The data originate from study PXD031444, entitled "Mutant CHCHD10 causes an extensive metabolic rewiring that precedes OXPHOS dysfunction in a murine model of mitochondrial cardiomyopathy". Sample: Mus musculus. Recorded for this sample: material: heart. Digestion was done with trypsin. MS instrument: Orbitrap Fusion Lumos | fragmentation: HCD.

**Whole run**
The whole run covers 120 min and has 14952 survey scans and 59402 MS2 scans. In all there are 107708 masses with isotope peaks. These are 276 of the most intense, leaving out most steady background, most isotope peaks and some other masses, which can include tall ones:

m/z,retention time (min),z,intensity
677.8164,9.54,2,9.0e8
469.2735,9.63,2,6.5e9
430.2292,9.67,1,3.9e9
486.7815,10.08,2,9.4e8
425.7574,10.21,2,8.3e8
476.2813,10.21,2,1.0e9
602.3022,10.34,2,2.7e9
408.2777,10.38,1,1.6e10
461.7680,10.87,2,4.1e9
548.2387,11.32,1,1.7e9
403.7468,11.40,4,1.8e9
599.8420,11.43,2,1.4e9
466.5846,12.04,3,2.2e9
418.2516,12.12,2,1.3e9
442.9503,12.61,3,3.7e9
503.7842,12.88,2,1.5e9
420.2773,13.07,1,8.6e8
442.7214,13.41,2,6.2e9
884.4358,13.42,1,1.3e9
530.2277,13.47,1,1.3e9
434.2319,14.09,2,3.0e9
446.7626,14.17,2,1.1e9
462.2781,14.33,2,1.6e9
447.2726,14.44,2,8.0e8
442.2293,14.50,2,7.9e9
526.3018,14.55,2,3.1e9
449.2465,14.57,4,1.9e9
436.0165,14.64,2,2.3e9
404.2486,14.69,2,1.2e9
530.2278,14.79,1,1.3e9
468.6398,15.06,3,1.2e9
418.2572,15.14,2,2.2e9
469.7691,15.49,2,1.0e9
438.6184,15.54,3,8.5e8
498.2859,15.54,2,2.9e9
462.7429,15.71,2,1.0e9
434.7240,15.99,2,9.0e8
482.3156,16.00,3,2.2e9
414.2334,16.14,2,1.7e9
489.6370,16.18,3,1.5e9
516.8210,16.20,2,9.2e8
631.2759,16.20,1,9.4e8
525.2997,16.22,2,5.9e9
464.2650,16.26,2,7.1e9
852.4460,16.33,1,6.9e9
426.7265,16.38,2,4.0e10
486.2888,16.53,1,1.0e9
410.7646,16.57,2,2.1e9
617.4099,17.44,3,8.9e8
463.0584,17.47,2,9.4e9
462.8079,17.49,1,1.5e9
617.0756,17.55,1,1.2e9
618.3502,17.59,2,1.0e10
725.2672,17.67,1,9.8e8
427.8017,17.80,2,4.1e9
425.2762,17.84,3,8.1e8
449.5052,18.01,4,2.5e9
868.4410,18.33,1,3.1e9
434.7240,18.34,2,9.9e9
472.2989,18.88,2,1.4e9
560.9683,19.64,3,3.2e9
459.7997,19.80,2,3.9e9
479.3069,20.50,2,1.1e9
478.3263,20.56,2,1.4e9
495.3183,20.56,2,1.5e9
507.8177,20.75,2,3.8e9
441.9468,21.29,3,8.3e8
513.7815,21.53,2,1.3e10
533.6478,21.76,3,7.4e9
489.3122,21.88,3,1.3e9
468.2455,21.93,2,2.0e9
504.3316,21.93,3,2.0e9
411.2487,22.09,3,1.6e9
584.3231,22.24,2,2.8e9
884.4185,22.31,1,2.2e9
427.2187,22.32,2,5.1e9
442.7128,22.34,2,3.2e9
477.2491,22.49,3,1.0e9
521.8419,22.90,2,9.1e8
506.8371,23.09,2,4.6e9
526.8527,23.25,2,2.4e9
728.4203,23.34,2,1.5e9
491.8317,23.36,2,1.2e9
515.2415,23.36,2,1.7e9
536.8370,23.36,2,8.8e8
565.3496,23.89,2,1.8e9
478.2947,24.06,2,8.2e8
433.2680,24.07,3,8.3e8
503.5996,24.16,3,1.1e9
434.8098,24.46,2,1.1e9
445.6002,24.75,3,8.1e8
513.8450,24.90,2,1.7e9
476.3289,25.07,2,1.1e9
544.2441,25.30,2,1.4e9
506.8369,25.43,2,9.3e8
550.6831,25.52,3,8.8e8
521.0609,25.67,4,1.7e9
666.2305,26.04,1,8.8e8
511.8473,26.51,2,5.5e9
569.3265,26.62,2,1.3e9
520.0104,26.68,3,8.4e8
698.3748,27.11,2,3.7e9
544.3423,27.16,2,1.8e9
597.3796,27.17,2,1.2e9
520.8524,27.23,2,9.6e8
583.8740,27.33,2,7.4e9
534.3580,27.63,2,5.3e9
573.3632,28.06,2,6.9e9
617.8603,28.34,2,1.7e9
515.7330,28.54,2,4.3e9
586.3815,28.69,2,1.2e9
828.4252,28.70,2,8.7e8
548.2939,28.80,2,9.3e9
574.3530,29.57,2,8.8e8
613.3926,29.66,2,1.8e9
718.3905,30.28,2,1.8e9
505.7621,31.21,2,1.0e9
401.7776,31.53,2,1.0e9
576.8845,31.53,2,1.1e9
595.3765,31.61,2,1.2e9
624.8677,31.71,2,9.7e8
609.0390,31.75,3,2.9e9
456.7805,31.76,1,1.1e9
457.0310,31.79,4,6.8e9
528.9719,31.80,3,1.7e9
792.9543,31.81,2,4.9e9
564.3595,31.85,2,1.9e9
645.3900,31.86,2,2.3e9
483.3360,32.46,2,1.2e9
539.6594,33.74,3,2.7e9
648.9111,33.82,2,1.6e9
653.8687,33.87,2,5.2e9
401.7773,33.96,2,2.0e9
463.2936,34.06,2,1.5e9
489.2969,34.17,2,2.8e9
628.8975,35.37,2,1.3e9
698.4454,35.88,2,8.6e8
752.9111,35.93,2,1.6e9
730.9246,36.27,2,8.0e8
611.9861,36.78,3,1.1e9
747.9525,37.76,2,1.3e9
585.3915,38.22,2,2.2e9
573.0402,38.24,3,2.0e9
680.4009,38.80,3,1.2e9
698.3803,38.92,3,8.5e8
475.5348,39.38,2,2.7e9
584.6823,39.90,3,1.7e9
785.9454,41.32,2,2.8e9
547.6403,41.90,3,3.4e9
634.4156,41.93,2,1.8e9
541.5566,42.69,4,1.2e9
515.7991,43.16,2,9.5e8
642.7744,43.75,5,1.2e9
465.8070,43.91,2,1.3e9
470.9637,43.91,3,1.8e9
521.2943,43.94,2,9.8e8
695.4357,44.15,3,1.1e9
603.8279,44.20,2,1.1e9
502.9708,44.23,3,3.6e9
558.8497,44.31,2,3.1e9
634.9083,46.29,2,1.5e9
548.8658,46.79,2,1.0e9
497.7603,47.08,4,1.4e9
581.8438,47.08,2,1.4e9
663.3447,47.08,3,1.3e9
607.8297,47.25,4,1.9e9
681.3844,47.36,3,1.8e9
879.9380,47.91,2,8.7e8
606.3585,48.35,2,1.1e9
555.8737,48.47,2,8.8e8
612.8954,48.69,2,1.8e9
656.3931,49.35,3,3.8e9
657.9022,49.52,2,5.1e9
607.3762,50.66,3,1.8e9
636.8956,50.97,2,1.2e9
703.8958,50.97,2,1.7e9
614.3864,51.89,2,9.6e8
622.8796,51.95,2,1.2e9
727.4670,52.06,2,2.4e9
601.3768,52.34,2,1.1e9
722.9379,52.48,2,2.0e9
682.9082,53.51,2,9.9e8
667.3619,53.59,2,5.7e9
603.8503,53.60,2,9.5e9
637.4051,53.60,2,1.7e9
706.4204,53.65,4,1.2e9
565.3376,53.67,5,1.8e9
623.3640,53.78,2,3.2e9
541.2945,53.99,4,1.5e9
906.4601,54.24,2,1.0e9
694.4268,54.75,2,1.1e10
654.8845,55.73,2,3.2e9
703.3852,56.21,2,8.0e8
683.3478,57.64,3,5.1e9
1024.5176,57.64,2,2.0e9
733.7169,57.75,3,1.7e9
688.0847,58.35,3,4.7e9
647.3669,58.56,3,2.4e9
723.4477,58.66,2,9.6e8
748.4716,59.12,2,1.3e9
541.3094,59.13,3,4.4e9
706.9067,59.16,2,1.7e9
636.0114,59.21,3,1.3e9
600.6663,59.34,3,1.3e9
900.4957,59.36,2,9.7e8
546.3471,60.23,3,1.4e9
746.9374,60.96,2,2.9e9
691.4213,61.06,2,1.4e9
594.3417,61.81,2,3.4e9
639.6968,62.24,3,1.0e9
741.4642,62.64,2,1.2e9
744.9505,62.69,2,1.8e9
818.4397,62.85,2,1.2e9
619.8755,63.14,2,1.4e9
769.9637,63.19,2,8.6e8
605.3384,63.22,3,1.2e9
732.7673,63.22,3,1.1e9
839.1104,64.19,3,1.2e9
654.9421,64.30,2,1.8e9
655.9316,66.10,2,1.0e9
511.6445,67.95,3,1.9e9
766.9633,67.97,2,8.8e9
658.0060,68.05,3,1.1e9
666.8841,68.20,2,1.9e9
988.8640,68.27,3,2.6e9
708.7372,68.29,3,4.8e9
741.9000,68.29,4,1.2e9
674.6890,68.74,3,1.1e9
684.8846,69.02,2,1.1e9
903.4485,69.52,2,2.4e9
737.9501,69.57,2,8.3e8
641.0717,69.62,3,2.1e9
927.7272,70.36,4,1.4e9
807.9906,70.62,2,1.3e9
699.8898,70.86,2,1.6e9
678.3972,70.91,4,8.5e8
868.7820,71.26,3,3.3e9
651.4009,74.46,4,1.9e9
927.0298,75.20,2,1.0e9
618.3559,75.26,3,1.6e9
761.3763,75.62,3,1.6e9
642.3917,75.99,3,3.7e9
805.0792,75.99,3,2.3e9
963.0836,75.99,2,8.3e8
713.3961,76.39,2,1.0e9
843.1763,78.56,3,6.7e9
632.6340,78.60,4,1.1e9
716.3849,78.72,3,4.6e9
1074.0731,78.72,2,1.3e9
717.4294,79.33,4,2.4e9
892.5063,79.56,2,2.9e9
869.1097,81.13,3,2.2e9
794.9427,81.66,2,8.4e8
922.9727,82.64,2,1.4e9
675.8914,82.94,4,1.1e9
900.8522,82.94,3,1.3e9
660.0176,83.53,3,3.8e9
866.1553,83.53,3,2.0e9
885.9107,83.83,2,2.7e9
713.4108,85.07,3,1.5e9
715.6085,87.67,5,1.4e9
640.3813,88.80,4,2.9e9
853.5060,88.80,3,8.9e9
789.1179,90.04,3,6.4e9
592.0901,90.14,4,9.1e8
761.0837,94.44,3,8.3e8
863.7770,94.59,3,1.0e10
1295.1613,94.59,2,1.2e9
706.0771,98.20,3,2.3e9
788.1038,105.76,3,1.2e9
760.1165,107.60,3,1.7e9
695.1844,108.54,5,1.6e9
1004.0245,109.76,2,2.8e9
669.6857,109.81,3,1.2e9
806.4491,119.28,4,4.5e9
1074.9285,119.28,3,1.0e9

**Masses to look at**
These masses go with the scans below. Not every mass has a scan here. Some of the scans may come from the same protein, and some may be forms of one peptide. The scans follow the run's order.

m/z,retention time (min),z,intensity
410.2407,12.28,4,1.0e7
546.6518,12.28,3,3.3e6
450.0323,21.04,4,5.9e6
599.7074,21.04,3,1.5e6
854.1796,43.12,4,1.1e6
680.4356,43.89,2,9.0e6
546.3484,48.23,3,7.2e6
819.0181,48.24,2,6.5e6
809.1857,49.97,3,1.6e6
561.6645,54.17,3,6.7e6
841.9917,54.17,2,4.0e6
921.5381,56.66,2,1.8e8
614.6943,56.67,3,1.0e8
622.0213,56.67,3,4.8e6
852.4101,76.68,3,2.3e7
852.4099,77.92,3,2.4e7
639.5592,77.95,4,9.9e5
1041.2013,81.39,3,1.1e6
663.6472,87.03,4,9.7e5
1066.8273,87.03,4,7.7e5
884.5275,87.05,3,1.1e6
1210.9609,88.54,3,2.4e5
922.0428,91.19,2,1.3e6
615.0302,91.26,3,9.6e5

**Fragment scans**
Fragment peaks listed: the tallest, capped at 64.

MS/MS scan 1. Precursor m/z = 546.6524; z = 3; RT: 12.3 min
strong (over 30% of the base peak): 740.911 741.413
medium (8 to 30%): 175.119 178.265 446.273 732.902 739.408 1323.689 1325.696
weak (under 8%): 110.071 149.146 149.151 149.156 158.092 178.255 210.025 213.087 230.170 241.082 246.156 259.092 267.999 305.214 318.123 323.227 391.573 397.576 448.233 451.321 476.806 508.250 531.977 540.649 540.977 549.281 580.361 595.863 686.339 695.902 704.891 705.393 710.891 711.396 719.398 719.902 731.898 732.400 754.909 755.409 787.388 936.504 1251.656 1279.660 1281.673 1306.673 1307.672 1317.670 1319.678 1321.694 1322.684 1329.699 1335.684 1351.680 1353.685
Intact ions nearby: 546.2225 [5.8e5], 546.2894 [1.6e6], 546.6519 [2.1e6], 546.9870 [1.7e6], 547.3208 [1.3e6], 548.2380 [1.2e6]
Explained peaks: 110.071: Imm-H; 158.092: y1-NH3; 175.119: y1; 305.214: cleaved tag; 318.123: y2-NH3; 448.233: y3; 476.806: b3(2+); 540.649: prec-H2O(3+); 540.977: prec-NH3(3+); 549.281: y4; 595.863: b5(2+); 686.339: y5; 787.388: y6
Best hit: [TMTpro]-NK[TMTpro]THTLC[Carbamidomethyl]R, probability 0.90
From: Large ribosomal subunit protein eL37 (Rpl37, Q9D823)

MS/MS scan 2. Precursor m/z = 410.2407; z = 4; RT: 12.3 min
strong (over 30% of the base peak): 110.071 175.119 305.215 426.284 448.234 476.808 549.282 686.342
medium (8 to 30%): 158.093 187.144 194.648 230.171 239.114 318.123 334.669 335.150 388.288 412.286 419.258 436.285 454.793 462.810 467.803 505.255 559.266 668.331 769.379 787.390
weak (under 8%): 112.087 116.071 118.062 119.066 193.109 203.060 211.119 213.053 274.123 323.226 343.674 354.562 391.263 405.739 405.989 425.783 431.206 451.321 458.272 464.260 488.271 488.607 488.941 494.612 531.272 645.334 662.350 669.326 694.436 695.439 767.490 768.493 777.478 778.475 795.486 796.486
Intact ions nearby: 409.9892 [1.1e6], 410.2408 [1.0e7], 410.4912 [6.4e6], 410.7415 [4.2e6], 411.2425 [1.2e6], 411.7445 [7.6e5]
The same neutral mass as scan 1, at another charge and at about the same time. Shared peaks include that scan's b3(2+), y1, y3, y4, y5 and y6.
Explained peaks: 110.071: Imm-H; 112.087: Imm-R-NH3; 158.093: y1-NH3; 175.119: y1; 211.119: internal-TH-CO; 239.114: internal-TH; 274.123: internal-LC[Carbamidomethyl]; 305.215: cleaved tag; 318.123: y2-NH3; 334.669: y5-H2O(2+); 335.150: y2; 343.674: y5(2+); 391.263: a1; 405.739: prec-H2O(4+); 405.989: prec-H2O(4+) iso1; 419.258: b1; 426.284: b2(2+); 431.206: y3-NH3; 448.234: y3; 467.803: b3-H2O(2+); 476.808: b3(2+); 531.272: y4-H2O; 549.282: y4; 668.331: y5-H2O; 686.342: y5; 769.379: y6-H2O; 787.390: y6
Best hit: [TMTpro]-NK[TMTpro]THTLC[Carbamidomethyl]R, probability 0.99
From: Large ribosomal subunit protein eL37 (Rpl37, Q9D823)

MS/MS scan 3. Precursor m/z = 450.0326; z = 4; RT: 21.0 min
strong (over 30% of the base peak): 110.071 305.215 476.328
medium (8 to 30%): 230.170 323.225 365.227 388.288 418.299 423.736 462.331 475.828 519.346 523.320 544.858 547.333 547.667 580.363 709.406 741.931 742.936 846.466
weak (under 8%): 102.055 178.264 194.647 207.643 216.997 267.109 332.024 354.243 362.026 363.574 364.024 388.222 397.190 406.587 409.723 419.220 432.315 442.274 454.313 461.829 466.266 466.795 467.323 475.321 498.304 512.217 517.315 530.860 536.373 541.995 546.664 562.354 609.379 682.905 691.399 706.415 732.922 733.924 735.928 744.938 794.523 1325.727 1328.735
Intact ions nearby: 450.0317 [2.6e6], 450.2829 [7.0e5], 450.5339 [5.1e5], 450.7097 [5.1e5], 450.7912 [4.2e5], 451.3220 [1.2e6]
Explained peaks: 102.055: Imm-E; 110.071: Imm-H; 267.109: internal-HE; 305.215: cleaved tag; 363.574: b4(3+); 406.587: b5(3+); 418.299: b1; 423.736: y4(2+); 467.323: b3-H2O(2+); 476.328: b3(2+); 519.346: b2; 544.858: b4(2+); 562.354: y2-H2O; 580.363: y2; 609.379: b5(2+); 691.399: y3-H2O; 709.406: y3; 846.466: y4
Best hit: [TMTpro]-LTK[TMTpro]HEEK[TMTpro], probability 0.95
From: Large ribosomal subunit protein uL29 (Rpl35, Q6ZWV7)

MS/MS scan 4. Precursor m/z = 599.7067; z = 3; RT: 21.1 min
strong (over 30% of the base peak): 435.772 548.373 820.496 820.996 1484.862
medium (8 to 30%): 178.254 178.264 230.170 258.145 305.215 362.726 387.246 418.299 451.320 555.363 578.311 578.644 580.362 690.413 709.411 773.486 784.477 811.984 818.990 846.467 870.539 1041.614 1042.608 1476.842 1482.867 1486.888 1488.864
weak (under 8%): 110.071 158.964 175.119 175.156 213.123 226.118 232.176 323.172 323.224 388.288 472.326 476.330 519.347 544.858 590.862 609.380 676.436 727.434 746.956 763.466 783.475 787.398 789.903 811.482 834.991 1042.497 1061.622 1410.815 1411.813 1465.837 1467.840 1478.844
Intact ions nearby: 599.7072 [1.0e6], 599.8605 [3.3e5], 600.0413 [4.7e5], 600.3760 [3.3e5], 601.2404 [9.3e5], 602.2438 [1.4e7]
Same neutral mass as scan 3, in a different charge state and at about the same time. The peaks in common include that scan's b1, b2, b3(2+), b4(2+), b5(2+), y2, y3 and y4.
Explained peaks: 110.071: Imm-H; 305.215: cleaved tag; 418.299: b1; 451.320: y1; 476.330: b3(2+); 519.347: b2; 544.858: b4(2+); 580.362: y2; 609.380: b5(2+); 690.413: y6(2+); 709.411: y3; 846.467: y4
Best hit: [TMTpro]-LTK[TMTpro]HEEK[TMTpro], probability 0.90
From: Large ribosomal subunit protein uL29 (Rpl35, Q6ZWV7)

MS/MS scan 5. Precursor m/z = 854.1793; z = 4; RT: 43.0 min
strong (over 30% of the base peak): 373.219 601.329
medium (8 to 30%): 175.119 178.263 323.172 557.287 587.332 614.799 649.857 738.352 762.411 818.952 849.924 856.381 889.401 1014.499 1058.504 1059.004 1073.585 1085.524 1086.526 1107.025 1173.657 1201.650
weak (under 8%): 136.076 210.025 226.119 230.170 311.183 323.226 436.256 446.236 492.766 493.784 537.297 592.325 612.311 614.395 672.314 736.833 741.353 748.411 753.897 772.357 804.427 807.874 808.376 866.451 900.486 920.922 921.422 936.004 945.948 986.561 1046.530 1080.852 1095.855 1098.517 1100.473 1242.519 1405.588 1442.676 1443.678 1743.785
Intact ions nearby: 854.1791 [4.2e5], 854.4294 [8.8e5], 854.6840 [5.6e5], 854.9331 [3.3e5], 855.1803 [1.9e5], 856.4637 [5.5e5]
Explained peaks: 136.076: Imm-Y; 175.119: y1; 226.119: internal-QP; 311.183: internal-RGP; 323.172: internal-QPP; 373.219: y3; 436.256: internal-PPQL; 492.766: y9(2+); 493.784: b6(2+); 537.297: b7(2+); 557.287: y10(2+); 592.325: b8-H2O(2+); 601.329: b8(2+); 614.395: b3-NH3; 614.799: y11(2+); 649.857: b9(2+); 672.314: y12(2+); 736.833: y13(2+); 738.352: y20(3+); 753.897: b11-NH3(2+); 762.411: b11(2+); 772.357: y14(2+); 807.874: y15(2+); 808.376: y15(2+) iso1; 818.952: b12(2+); 849.924: prec-NH3(4+); 866.451: y8-NH3; 889.401: y16(2+); 900.486: b13(2+); 936.004: b14(2+); 945.948: y17(2+); 986.561: b6; 1014.499: b25(3+); 1058.504: y19(2+); 1059.004: y19(2+) iso1; 1073.585: b7; 1098.517: y20-NH3(2+); 1107.025: y20(2+); 1173.657: a8; 1201.650: b8
Best hit: [TMTpro]-IRGPEESQPPQLYAAEDDETPAARDPTR, probability 0.99
From: Exosome complex component MTR3 (Exosc6, Q8BTW3)

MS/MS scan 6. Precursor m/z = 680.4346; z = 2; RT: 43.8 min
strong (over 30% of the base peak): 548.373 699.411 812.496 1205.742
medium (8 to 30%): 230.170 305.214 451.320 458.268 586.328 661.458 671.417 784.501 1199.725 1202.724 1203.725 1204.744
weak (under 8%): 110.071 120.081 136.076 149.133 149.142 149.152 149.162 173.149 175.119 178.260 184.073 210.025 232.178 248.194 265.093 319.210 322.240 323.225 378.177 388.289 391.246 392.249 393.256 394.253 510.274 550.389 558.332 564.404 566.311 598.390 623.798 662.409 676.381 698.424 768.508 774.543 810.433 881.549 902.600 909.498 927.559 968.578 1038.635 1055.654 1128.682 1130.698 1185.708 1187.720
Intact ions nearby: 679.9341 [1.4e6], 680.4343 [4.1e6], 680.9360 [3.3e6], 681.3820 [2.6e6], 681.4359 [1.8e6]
Explained peaks: 110.071: Imm-H; 305.214: cleaved tag; 392.249: b1; 451.320: y1; 548.373: y2; 558.332: a3; 586.328: b3; 661.458: y3; 671.417: a4; 699.411: b4; 774.543: y4; 784.501: a5; 812.496: b5
Best hit: [TMTpro]-SHGLLPK[TMTpro], probability 0.90
From: Phosphatidylinositol 3,4,5-trisphosphate-dependent Rac exchanger 1 protein (Prex1, Q69ZK0)

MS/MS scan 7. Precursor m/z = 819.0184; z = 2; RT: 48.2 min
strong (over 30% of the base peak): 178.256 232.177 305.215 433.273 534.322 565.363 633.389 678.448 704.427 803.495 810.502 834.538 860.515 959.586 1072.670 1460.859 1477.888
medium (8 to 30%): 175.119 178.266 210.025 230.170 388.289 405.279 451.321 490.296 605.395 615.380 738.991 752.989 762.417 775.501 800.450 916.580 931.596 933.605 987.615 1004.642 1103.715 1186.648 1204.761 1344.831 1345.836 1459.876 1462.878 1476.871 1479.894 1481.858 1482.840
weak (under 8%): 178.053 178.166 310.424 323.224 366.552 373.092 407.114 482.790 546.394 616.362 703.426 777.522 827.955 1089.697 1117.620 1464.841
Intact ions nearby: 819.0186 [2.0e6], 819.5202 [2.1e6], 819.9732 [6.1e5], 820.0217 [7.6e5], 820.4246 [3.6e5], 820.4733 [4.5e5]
Explained peaks: 305.215: cleaved tag; 405.279: a1; 433.273: b1; 534.322: b2; 546.394: internal-IK[TMTpro]; 565.363: y2; 605.395: a3; 615.380: b3-H2O; 616.362: b3-NH3; 633.389: b3; 678.448: y3; 704.427: b4; 752.989: b9(2+); 775.501: a5; 777.522: y4; 803.495: b5; 810.502: prec-NH3(2+); 834.538: y5; 860.515: b6; 916.580: y6-NH3; 931.596: a7; 933.605: y6; 959.586: b7; 987.615: y7-NH3; 1004.642: y7; 1072.670: b8; 1103.715: y8; 1204.761: y9
Best hit: [TMTpro]-QTVAVGVIK[TMTpro]N, probability 0.99
From: Elongation factor 1-alpha 2 (Eef1a2, P62631)

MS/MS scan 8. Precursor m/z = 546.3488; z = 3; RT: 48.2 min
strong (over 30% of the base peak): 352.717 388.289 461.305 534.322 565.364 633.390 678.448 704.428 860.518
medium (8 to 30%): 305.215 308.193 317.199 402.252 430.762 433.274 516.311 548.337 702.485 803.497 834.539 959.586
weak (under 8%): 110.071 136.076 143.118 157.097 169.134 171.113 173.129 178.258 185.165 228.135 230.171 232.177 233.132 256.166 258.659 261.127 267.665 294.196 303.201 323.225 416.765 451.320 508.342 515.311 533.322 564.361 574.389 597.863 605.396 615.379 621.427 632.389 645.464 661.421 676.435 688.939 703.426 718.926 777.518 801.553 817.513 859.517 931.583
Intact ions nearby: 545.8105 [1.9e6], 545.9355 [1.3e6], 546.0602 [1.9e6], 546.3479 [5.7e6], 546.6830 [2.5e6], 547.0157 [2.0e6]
Same neutral mass as scan 7, in a different charge state and at about the same time. Recurring here: that scan's b4, b5, b6, b7, y2, y3, y4 and y5.
Explained peaks: 143.118: internal-VA-CO; 157.097: internal-VG; 171.113: internal-VA; 228.135: internal-AVG; 256.166: internal-VGV; 305.215: cleaved tag; 433.274: b1; 516.311: b2-H2O; 534.322: b2; 548.337: y2-NH3; 565.364: y2; 605.396: a3; 615.379: b3-H2O; 633.390: b3; 645.464: internal-VIK[TMTpro]; 661.421: y3-NH3; 676.435: a4; 678.448: y3; 702.485: internal-GVIK[TMTpro]; 704.428: b4; 777.518: y4; 803.497: b5; 817.513: y5-NH3; 834.539: y5; 860.518: b6; 959.586: b7
Best hit: [TMTpro]-QTVAVGVIK[TMTpro]N, probability 0.99
From: Elongation factor 1-alpha 2 (Eef1a2, P62631)

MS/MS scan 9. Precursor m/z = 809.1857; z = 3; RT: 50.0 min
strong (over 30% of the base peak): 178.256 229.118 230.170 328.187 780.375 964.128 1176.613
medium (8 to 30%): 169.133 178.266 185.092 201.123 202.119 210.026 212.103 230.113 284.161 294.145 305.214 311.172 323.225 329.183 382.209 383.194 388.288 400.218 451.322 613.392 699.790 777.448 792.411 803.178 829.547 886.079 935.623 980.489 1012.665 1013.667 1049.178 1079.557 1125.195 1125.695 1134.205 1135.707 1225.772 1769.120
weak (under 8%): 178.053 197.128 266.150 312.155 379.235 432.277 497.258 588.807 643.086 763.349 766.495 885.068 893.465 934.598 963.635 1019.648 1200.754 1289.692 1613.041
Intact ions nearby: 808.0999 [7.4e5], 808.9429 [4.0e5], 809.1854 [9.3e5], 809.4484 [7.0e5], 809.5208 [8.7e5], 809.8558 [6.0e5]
Explained peaks: 202.119: a2; 212.103: b2-H2O; 230.113: b2; 305.214: cleaved tag; 311.172: b3-H2O; 312.155: b3-NH3; 329.183: b3; 382.209: b4-H2O; 383.194: b4-NH3; 400.218: b4; 451.322: y1; 613.392: y5(2+); 699.790: y11(3+); 766.495: y13(3+); 803.178: prec-H2O(3+); 829.547: y6(2+); 886.079: y7(2+); 935.623: y8(2+); 964.128: y9(2+); 1012.665: y3; 1013.667: y10(2+); 1049.178: y11(2+); 1200.754: b9; 1225.772: y5
Best hit: QTVAVGVIK[TMTpro]NVEK[TMTpro]K[TMTpro], probability 0.99
From: Elongation factor 1-alpha 2 (Eef1a2, P62631)

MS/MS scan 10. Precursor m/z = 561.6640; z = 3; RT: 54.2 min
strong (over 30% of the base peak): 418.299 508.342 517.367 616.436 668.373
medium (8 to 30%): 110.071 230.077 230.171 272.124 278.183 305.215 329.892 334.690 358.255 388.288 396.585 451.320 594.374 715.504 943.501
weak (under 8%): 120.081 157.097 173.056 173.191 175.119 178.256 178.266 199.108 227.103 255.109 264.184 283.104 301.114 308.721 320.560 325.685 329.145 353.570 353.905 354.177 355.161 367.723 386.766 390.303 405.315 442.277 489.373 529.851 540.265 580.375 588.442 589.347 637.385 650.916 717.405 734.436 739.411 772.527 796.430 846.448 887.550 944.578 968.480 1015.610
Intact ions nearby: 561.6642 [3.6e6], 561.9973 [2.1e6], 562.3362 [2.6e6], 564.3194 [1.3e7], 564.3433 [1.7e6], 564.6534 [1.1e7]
Explained peaks: 157.097: internal-VG; 173.056: internal-GD; 230.077: internal-GDG; 272.124: internal-VGD; 301.114: internal-GDGA; 305.215: cleaved tag; 329.145: internal-VGDG; 334.690: y3(2+); 390.303: a1; 418.299: b1; 451.320: y1; 489.373: a2; 508.342: y2; 517.367: b2; 588.442: a3; 616.436: b3; 668.373: y3; 715.504: b4; 739.411: y4; 772.527: b5; 796.430: y5; 887.550: b6; 944.578: b7; 968.480: y7; 1015.610: b8
Best hit: [TMTpro]-LVVVGDGAC[Carbamidomethyl]GK[TMTpro], probability 0.99
From: Rho-related GTP-binding protein RhoB (Rhob, P62746)

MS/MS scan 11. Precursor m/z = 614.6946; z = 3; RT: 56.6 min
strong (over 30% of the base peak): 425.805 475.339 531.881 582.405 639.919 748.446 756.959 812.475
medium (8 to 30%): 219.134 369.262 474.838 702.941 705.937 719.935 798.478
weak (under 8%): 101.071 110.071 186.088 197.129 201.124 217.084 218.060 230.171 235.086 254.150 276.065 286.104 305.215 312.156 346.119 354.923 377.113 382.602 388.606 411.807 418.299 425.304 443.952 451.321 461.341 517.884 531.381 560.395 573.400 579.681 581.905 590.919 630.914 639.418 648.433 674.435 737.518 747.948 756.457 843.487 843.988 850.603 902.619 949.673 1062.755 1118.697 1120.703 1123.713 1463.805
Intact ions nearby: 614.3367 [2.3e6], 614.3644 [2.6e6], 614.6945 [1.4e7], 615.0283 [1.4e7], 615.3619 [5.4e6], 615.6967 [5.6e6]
Explained peaks: 101.071: Imm-Q; 186.088: internal-GQ; 201.124: y2-H2O; 217.084: internal-TD; 218.060: internal-C[Carbamidomethyl]G; 219.134: y2; 276.065: internal-DC[Carbamidomethyl]; 305.215: cleaved tag; 346.119: internal-C[Carbamidomethyl]GQ; 369.262: b1(2+); 377.113: internal-TDC[Carbamidomethyl]; 425.805: b2(2+); 475.339: b3(2+); 531.881: b4(2+); 573.400: b5-H2O(2+); 582.405: b5(2+); 630.914: b6-H2O(2+); 639.919: b6(2+); 719.935: b7(2+); 737.518: b1; 748.446: b8(2+); 812.475: b9(2+); 850.603: b2; 949.673: b3; 1062.755: b4
Best hit: [TMTpro]-K[TMTpro]IVITDC[Carbamidomethyl]GQLS, probability 0.99
From: Peptidyl-prolyl cis-trans isomerase F, mitochondrial (Ppif, Q99KR7)

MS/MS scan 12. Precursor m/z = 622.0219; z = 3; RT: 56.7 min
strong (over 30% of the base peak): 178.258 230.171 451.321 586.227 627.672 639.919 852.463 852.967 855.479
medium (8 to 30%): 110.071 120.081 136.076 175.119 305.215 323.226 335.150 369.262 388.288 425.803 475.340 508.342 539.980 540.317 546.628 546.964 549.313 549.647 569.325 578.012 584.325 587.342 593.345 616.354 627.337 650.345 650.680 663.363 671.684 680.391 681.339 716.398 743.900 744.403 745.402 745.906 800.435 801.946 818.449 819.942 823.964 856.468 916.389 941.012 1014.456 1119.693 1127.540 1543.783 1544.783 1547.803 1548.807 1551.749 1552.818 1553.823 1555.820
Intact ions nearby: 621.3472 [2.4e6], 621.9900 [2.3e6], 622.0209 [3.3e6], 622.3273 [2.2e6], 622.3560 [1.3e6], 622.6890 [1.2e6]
Explained peaks: -
Best hit: not identified

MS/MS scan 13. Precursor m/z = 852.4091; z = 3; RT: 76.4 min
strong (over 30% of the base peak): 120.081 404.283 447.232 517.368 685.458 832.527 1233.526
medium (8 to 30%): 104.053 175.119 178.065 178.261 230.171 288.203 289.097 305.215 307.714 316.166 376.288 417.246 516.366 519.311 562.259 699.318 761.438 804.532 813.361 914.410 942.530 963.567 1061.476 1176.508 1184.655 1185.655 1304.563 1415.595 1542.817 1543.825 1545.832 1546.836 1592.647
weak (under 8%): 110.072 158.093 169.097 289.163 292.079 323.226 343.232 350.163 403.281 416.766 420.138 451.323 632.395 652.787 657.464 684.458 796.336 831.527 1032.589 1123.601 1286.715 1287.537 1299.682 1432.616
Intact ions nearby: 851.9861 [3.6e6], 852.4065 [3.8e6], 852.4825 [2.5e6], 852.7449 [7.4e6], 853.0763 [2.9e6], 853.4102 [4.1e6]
Explained peaks: 104.053: Imm-M; 110.072: Imm-H; 120.081: Imm-F; 158.093: y1-NH3; 169.097: internal-PA; 175.119: y1; 289.097: internal-C[Carbamidomethyl]Q; 289.163: y3; 292.079: internal-MC[Carbamidomethyl]; 305.215: cleaved tag; 316.166: internal-PAF; 350.163: y7(2+); 376.288: a1; 404.283: b1; 420.138: internal-MC[Carbamidomethyl]Q; 447.232: y5; 517.368: b2; 562.259: y6; 652.787: y13(2+); 657.464: a4; 685.458: b4; 699.318: y7; 796.336: y8-NH3; 804.532: a5; 813.361: y8; 832.527: b5; 914.410: y9; 963.567: b6; 1061.476: y10; 1123.601: b7; 1176.508: y11; 1233.526: y12; 1287.537: y13-NH3; 1304.563: y13; 1415.595: y14-NH3; 1432.616: y14; 1592.647: y15
Best hit: [TMTpro]-VIPAFMC[Carbamidomethyl]QAGDFTNHN[Deamidated]GTGGR, probability 0.99
From: Peptidyl-prolyl cis-trans isomerase F, mitochondrial (Ppif, Q99KR7)

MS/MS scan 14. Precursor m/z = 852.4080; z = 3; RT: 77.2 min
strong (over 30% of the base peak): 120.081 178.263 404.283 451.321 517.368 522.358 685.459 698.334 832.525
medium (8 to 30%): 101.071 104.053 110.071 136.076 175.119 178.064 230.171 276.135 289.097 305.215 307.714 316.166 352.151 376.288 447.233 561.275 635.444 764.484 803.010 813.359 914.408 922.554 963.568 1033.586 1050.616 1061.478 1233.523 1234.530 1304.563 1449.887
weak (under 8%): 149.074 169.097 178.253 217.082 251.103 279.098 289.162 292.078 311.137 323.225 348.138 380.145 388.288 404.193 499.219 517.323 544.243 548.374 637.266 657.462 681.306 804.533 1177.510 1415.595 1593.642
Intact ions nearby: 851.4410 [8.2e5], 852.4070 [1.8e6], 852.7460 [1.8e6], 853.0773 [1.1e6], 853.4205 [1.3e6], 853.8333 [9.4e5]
The same precursor as scan 13. A modification may sit on another residue here, which would move the fragments between the two sites. The peaks in common include scan 13's y1, y3, y5, y8, y9, y10, y12 and y13.
Explained peaks: 101.071: Imm-Q; 104.053: Imm-M; 110.071: Imm-H; 120.081: Imm-F; 169.097: internal-PA; 175.119: y1; 217.082: internal-TN[Deamidated]; 289.097: internal-C[Carbamidomethyl]Q; 289.162: y3; 292.078: internal-MC[Carbamidomethyl]; 305.215: cleaved tag; 316.166: internal-PAF; 376.288: a1; 404.283: b1; 447.233: y5; 517.368: b2; 544.243: y6-NH3; 561.275: y6; 657.462: a4; 681.306: y7-NH3; 685.459: b4; 698.334: y7; 804.533: a5; 813.359: y8; 832.525: b5; 914.408: y9; 963.568: b6; 1061.478: y10; 1233.523: y12; 1234.530: y12 iso1; 1304.563: y13; 1415.595: y14-NH3
Best hit: [TMTpro]-VIPAFMC[Carbamidomethyl]QAGDFTN[Deamidated]HNGTGGR, probability 0.99
From: Peptidyl-prolyl cis-trans isomerase F, mitochondrial (Ppif, Q99KR7)

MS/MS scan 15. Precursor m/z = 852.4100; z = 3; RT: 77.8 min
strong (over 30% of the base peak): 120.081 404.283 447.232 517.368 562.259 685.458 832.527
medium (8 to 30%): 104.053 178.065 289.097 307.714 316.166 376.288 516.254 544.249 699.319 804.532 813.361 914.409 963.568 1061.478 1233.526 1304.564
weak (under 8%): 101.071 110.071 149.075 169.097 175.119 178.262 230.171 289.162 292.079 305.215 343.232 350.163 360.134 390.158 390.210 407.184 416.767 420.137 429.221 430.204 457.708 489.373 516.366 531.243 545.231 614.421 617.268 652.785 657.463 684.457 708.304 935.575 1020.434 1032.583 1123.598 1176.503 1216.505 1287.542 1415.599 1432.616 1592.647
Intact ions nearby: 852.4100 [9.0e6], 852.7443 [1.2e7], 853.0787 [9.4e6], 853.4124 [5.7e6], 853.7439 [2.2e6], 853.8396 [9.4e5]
Same precursor as scan 13. Recurring here: that scan's y9, y10, y11, y12, y13, y13(2+), y14 and y15.
Explained peaks: 101.071: Imm-Q; 104.053: Imm-M; 110.071: Imm-H; 120.081: Imm-F; 169.097: internal-PA; 175.119: y1; 289.097: internal-C[Carbamidomethyl]Q; 289.162: y3; 292.079: internal-MC[Carbamidomethyl]; 305.215: cleaved tag; 316.166: internal-PAF; 350.163: y7(2+); 360.134: internal-C[Carbamidomethyl]QA; 376.288: a1; 390.210: y4; 404.283: b1; 407.184: y8(2+); 420.137: internal-MC[Carbamidomethyl]Q; 429.221: y5-H2O; 430.204: y5-NH3; 447.232: y5; 457.708: y9(2+); 489.373: a2; 517.368: b2; 531.243: y10(2+); 544.249: y6-H2O; 545.231: y6-NH3; 562.259: y6; 614.421: b3; 617.268: y12(2+); 652.785: y13(2+); 657.463: a4; 685.458: b4; 699.319: y7; 708.304: y14-NH3(2+); 804.532: a5; 813.361: y8; 832.527: b5; 914.409: y9; 935.575: a6; 963.568: b6; 1061.478: y10; 1123.598: b7; 1176.503: y11; 1216.505: y12-NH3; 1233.526: y12; 1287.542: y13-NH3; 1304.564: y13; 1415.599: y14-NH3; 1432.616: y14; 1592.647: y15
Best hit: [TMTpro]-VIPAFMC[Carbamidomethyl]QAGDFTNHN[Deamidated]GTGGR, probability 0.99
From: Peptidyl-prolyl cis-trans isomerase F, mitochondrial (Ppif, Q99KR7)

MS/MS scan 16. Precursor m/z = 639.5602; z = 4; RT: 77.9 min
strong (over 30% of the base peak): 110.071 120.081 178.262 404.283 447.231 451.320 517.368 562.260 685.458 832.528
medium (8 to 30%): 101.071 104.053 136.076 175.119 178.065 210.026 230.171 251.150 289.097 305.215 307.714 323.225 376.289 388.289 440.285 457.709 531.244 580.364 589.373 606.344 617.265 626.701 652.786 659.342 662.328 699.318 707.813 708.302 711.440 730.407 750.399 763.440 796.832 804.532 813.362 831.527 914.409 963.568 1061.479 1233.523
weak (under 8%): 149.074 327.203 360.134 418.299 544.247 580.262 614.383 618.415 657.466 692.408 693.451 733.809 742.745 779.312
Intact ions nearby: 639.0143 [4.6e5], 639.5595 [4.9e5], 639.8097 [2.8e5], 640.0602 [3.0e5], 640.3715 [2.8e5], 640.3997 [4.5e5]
The same neutral mass as scan 15, at another charge and at about the same time. Recurring here: scan 15's y8, y9, y9(2+), y10, y10(2+), y12, y12(2+) and y13(2+).
Explained peaks: 101.071: Imm-Q; 104.053: Imm-M; 110.071: Imm-H; 120.081: Imm-F; 175.119: y1; 289.097: internal-C[Carbamidomethyl]Q; 305.215: cleaved tag; 360.134: internal-C[Carbamidomethyl]QA; 376.289: a1; 404.283: b1; 447.231: y5; 457.709: y9(2+); 517.368: b2; 531.244: y10(2+); 544.247: y6-H2O; 562.260: y6; 617.265: y12(2+); 652.786: y13(2+); 657.466: a4; 685.458: b4; 699.318: y7; 707.813: y14-H2O(2+); 708.302: y14-NH3(2+); 796.832: y15(2+); 804.532: a5; 813.362: y8; 832.528: b5; 914.409: y9; 963.568: b6; 1061.479: y10; 1233.523: y12
Best hit: [TMTpro]-VIPAFMC[Carbamidomethyl]QAGDFTNHN[Deamidated]GTGGR, probability 0.99
From: Peptidyl-prolyl cis-trans isomerase F, mitochondrial (Ppif, Q99KR7)

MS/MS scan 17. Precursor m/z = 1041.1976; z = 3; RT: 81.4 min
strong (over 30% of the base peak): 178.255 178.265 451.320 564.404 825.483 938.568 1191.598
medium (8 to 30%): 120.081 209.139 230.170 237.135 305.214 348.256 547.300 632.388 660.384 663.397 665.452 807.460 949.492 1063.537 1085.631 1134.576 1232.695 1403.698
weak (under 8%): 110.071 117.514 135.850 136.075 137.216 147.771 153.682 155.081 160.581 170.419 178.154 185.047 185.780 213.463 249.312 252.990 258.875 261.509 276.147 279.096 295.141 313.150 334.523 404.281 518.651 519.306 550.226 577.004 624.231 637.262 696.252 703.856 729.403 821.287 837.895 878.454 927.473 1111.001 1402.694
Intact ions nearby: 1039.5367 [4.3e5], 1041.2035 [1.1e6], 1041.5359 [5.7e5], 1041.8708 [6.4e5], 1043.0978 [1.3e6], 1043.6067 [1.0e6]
Explained peaks: 110.071: Imm-H; 120.081: Imm-F; 155.081: internal-GP; 209.139: a2; 237.135: b2; 276.147: b3-H2O; 295.141: internal-PNT-H2O; 305.214: cleaved tag; 313.150: internal-PNT; 451.320: y1; 519.306: a6; 547.300: b6; 564.404: y2; 632.388: a7; 660.384: b7; 665.452: y3; 729.403: b8-H2O; 825.483: y4; 878.454: b9; 938.568: y5; 949.492: b10; 1063.537: b11; 1085.631: y6; 1134.576: b12; 1191.598: b13; 1232.695: y7; 1402.694: b15; 1403.698: b15 iso1
Best hit: HVGPGVLSMANAGPNTNGSQFFIC[Carbamidomethyl]TIK[TMTpro], probability 0.99
From: Peptidyl-prolyl cis-trans isomerase F, mitochondrial (Ppif, Q99KR7)

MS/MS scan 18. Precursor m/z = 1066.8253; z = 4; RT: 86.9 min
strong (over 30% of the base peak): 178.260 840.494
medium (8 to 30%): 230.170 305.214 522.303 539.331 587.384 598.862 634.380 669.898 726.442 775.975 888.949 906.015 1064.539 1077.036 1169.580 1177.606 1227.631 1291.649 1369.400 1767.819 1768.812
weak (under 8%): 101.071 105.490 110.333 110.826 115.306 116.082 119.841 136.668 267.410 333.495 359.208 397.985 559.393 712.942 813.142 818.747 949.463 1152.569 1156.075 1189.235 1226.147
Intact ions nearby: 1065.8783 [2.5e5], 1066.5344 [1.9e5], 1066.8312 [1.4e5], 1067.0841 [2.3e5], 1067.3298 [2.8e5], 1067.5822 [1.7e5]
Explained peaks: 101.071: Imm-Q; 305.214: cleaved tag; 522.303: y5-NH3; 539.331: y5; 587.384: internal-PGK[TMTpro]; 598.862: b6(2+); 634.380: b7(2+); 669.898: b8(2+); 726.442: b9(2+); 775.975: b10(2+); 840.494: b11(2+); 906.015: b12(2+); 1177.606: y18(2+); 1767.819: y15; 1768.812: y15 iso1
Best hit: [TMTpro]-SLK[TMTpro]SGDAAIVEMVPGK[TMTpro]PMC[Carbamidomethyl]VESFSQYPPLGR with an M+1 precursor, probability 0.75; [TMTpro]-SLK[TMTpro]SGDAAIVEMVPGK[TMTpro]PMC[Carbamidomethyl]VESFSQ[Deamidated]YPPLGR, probability 0.15
Either deamidation, or the instrument picked a heavier isotope.
From: Elongation factor 1-alpha 2 (Eef1a2, P62631)

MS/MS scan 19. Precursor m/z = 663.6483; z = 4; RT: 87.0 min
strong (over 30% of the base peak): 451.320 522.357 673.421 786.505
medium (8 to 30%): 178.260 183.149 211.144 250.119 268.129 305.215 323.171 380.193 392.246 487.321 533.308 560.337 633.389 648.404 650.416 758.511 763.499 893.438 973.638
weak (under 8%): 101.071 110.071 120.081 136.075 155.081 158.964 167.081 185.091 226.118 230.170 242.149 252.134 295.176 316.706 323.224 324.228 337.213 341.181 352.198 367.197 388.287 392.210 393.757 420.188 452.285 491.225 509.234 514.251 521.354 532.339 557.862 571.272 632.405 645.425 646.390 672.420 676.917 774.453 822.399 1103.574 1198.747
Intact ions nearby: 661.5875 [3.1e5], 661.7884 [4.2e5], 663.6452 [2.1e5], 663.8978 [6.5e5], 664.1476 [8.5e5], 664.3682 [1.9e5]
Explained peaks: 101.071: Imm-Q; 155.081: internal-GP; 167.081: internal-PS-H2O; 183.149: internal-LP-CO; 185.091: internal-PS; 211.144: internal-LP; 226.118: internal-PGA; 242.149: internal-LQ; 252.134: internal-GPP; 305.215: cleaved tag; 323.171: internal-PPGA; 324.228: internal-LLP; 392.246: b1; 451.320: y1; 452.285: internal-PLLQ; 487.321: y6(2+); 514.251: internal-PSTVE; 522.357: y2; 532.339: a3; 533.308: internal-PPGAPL; 560.337: b3; 571.272: internal-PSTVEG; 632.405: y3-H2O; 633.389: y3-NH3; 645.425: a4; 648.404: y10(2+); 650.416: y3; 673.421: b4; 676.917: y11(2+); 758.511: a5; 763.499: y4; 786.505: b5; 973.638: y6; 1198.747: y9
Best hit: [TMTpro]-SPALLPSTVEGPPGAPLLQAK[TMTpro], probability 0.99
From: 182 kDa tankyrase-1-binding protein (Tnks1bp1, P58871)

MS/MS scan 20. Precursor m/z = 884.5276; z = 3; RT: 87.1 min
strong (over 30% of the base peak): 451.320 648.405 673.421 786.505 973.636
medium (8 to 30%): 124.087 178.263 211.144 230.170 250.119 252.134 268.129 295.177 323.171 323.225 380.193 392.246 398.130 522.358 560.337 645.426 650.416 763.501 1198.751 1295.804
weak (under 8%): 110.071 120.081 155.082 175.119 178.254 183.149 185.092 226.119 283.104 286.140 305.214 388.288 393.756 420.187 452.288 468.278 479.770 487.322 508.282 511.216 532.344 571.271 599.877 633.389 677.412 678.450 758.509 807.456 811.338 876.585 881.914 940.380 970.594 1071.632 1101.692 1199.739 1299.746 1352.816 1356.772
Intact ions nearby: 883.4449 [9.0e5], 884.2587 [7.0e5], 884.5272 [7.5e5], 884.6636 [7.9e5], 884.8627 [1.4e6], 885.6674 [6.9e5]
The same neutral mass as scan 19, at another charge and at about the same time. Shared peaks include scan 19's y1, y2, y3, y4, y6, y6(2+), y9 and y10(2+).
Explained peaks: 155.082: internal-GP; 183.149: internal-LP-CO; 185.092: internal-PS; 211.144: internal-LP; 226.119: internal-PGA; 252.134: internal-GPP; 268.129: internal-PST-H2O; 286.140: internal-PST; 305.214: cleaved tag; 323.171: internal-PPGA; 392.246: b1; 451.320: y1; 452.288: internal-PLLQ; 487.322: y6(2+); 522.358: y2; 532.344: a3; 560.337: b3; 571.271: internal-PSTVEG; 599.877: y9(2+); 633.389: y3-NH3; 645.426: a4; 648.405: y10(2+); 650.416: y3; 673.421: b4; 758.509: a5; 763.501: y4; 786.505: b5; 876.585: y5; 970.594: b7; 973.636: y6; 1071.632: b8; 1101.692: y8; 1198.751: y9; 1295.804: y10; 1299.746: b10; 1352.816: y11; 1356.772: b11
Best hit: [TMTpro]-SPALLPSTVEGPPGAPLLQAK[TMTpro], probability 0.99
From: 182 kDa tankyrase-1-binding protein (Tnks1bp1, P58871)

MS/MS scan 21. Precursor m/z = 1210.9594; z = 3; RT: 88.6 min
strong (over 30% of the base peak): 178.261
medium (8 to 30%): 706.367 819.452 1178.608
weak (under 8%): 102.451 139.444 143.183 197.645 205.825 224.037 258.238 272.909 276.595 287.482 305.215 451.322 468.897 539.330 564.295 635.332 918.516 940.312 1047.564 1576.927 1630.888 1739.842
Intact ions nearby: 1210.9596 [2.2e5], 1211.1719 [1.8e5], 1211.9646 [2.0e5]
Explained peaks: 305.215: cleaved tag; 539.330: y5; 564.295: b3; 635.332: b4; 706.367: b5; 819.452: b6; 918.516: b7; 1047.564: b8; 1178.608: b9
Best hit: [TMTpro]-SGDAAIVEMVPGK[TMTpro]PMC[Carbamidomethyl]VESFSQYPPLGR, probability 0.90
From: Elongation factor 1-alpha 2 (Eef1a2, P62631)

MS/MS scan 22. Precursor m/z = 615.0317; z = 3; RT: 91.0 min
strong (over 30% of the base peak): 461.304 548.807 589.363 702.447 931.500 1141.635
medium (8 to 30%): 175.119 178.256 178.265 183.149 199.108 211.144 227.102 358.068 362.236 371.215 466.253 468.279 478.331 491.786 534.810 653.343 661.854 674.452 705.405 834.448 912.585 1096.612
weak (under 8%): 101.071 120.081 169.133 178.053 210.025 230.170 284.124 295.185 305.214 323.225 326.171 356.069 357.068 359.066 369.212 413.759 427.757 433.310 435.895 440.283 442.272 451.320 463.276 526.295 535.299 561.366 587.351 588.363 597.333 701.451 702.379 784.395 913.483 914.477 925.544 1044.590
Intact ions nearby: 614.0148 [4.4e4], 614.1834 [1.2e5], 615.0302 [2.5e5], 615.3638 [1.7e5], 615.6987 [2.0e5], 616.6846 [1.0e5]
Explained peaks: 101.071: Imm-Q; 120.081: Imm-F; 175.119: y1; 183.149: internal-IP-CO; 199.108: internal-PE-CO; 211.144: internal-IP; 227.102: internal-PE; 284.124: internal-PEG; 305.214: cleaved tag; 362.236: b1; 433.310: a2; 461.304: b2; 466.253: y8(2+); 535.299: y4; 561.366: a3; 589.363: b3; 674.452: a4; 702.447: b4; 705.405: y6; 834.448: y7; 912.585: b6; 913.483: y8-H2O; 914.477: y8-NH3; 931.500: y8; 1044.590: y9; 1141.635: y10
Best hit: [TMTpro]-GVQIPLPEGINFVR, probability 0.99
From: Phospholipid transfer protein (Pltp, P55065)

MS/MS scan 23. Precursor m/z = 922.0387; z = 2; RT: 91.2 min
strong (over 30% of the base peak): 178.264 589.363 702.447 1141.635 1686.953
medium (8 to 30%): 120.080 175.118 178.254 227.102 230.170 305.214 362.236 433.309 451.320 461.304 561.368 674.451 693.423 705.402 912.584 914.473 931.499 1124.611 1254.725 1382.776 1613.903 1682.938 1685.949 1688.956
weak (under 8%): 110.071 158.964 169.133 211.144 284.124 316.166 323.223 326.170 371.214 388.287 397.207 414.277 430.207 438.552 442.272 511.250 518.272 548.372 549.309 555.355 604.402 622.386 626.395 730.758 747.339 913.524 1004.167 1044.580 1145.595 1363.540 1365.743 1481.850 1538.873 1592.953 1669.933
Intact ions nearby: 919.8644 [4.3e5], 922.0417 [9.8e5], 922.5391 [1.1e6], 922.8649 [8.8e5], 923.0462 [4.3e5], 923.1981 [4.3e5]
Same neutral mass as scan 22, at another charge and at about the same time. The peaks in common include scan 22's b3, b4, b6, y1, y6, y8, y9 and y10.
Explained peaks: 120.080: Imm-F; 175.118: y1; 211.144: internal-IP; 227.102: internal-PE; 284.124: internal-PEG; 305.214: cleaved tag; 362.236: b1; 397.207: internal-LPEG; 433.309: a2; 461.304: b2; 511.250: internal-PEGIN; 518.272: y4-NH3; 561.368: a3; 589.363: b3; 674.451: a4; 702.447: b4; 705.402: y6; 912.584: b6; 913.524: prec-NH3(2+); 914.473: y8-NH3; 931.499: y8; 1044.580: y9; 1124.611: y10-NH3; 1141.635: y10; 1254.725: y11; 1365.743: y12-NH3; 1382.776: y12; 1481.850: y13
Best hit: [TMTpro]-GVQIPLPEGINFVR, probability 0.99
From: Phospholipid transfer protein (Pltp, P55065)

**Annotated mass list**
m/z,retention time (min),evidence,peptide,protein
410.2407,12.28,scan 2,[TMTpro]-NK[TMTpro]THTLC[Carbamidomethyl]R,Rpl37
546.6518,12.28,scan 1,[TMTpro]-NK[TMTpro]THTLC[Carbamidomethyl]R,Rpl37
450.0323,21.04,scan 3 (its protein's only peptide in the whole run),[TMTpro]-LTK[TMTpro]HEEK[TMTpro],Rpl35 (rests on one peptide)
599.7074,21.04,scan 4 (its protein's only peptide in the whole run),[TMTpro]-LTK[TMTpro]HEEK[TMTpro],Rpl35 (rests on one peptide)
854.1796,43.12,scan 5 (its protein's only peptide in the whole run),[TMTpro]-IRGPEESQPPQLYAAEDDETPAARDPTR,Exosc6 (rests on one peptide)
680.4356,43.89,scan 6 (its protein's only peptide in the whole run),[TMTpro]-SHGLLPK[TMTpro],Prex1 (rests on one peptide)
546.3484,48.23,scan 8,[TMTpro]-QTVAVGVIK[TMTpro]N,Eef1a2
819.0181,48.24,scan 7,[TMTpro]-QTVAVGVIK[TMTpro]N,Eef1a2
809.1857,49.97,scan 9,QTVAVGVIK[TMTpro]NVEK[TMTpro]K[TMTpro],Eef1a2
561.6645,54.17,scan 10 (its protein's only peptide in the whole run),[TMTpro]-LVVVGDGAC[Carbamidomethyl]GK[TMTpro],Rhob (rests on one peptide)
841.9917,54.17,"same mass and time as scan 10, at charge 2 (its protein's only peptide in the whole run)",[TMTpro]-LVVVGDGAC[Carbamidomethyl]GK[TMTpro],Rhob (rests on one peptide)
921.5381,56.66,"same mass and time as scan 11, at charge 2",[TMTpro]-K[TMTpro]IVITDC[Carbamidomethyl]GQLS,Ppif
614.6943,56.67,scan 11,[TMTpro]-K[TMTpro]IVITDC[Carbamidomethyl]GQLS,Ppif
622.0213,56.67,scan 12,unknown,-
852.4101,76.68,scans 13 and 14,[TMTpro]-VIPAFMC[Carbamidomethyl]QAGDFTN[Deamidated]HNGTGGR,Ppif
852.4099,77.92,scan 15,[TMTpro]-VIPAFMC[Carbamidomethyl]QAGDFTNHN[Deamidated]GTGGR,Ppif
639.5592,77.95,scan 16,[TMTpro]-VIPAFMC[Carbamidomethyl]QAGDFTNHN[Deamidated]GTGGR,Ppif
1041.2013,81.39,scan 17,HVGPGVLSMANAGPNTNGSQFFIC[Carbamidomethyl]TIK[TMTpro],Ppif
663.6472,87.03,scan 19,[TMTpro]-SPALLPSTVEGPPGAPLLQAK[TMTpro],Tnks1bp1
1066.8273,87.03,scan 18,[TMTpro]-SLK[TMTpro]SGDAAIVEMVPGK[TMTpro]PMC[Carbamidomethyl]VESFSQYPPLGR with an M+1 precursor (uncertain),Eef1a2
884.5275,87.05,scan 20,[TMTpro]-SPALLPSTVEGPPGAPLLQAK[TMTpro],Tnks1bp1
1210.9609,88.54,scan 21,[TMTpro]-SGDAAIVEMVPGK[TMTpro]PMC[Carbamidomethyl]VESFSQYPPLGR,Eef1a2
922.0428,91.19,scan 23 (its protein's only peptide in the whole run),[TMTpro]-GVQIPLPEGINFVR,Pltp (rests on one peptide)
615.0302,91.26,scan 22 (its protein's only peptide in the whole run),[TMTpro]-GVQIPLPEGINFVR,Pltp (rests on one peptide)

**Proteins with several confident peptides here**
- Scans 7, 8, 9, 18 and 21: 4 peptides of Elongation factor 1-alpha 2 (Eef1a2, P62631). These scans cover residues 393-423 and 431-444 of its 463 residues.
- Scans 11, 13, 14, 15, 16 and 17: 3 peptides of Peptidyl-prolyl cis-trans isomerase F, mitochondrial (Ppif, Q99KR7). These scans cover residues 97-117, 133-159 and 196-206 of its 206 residues.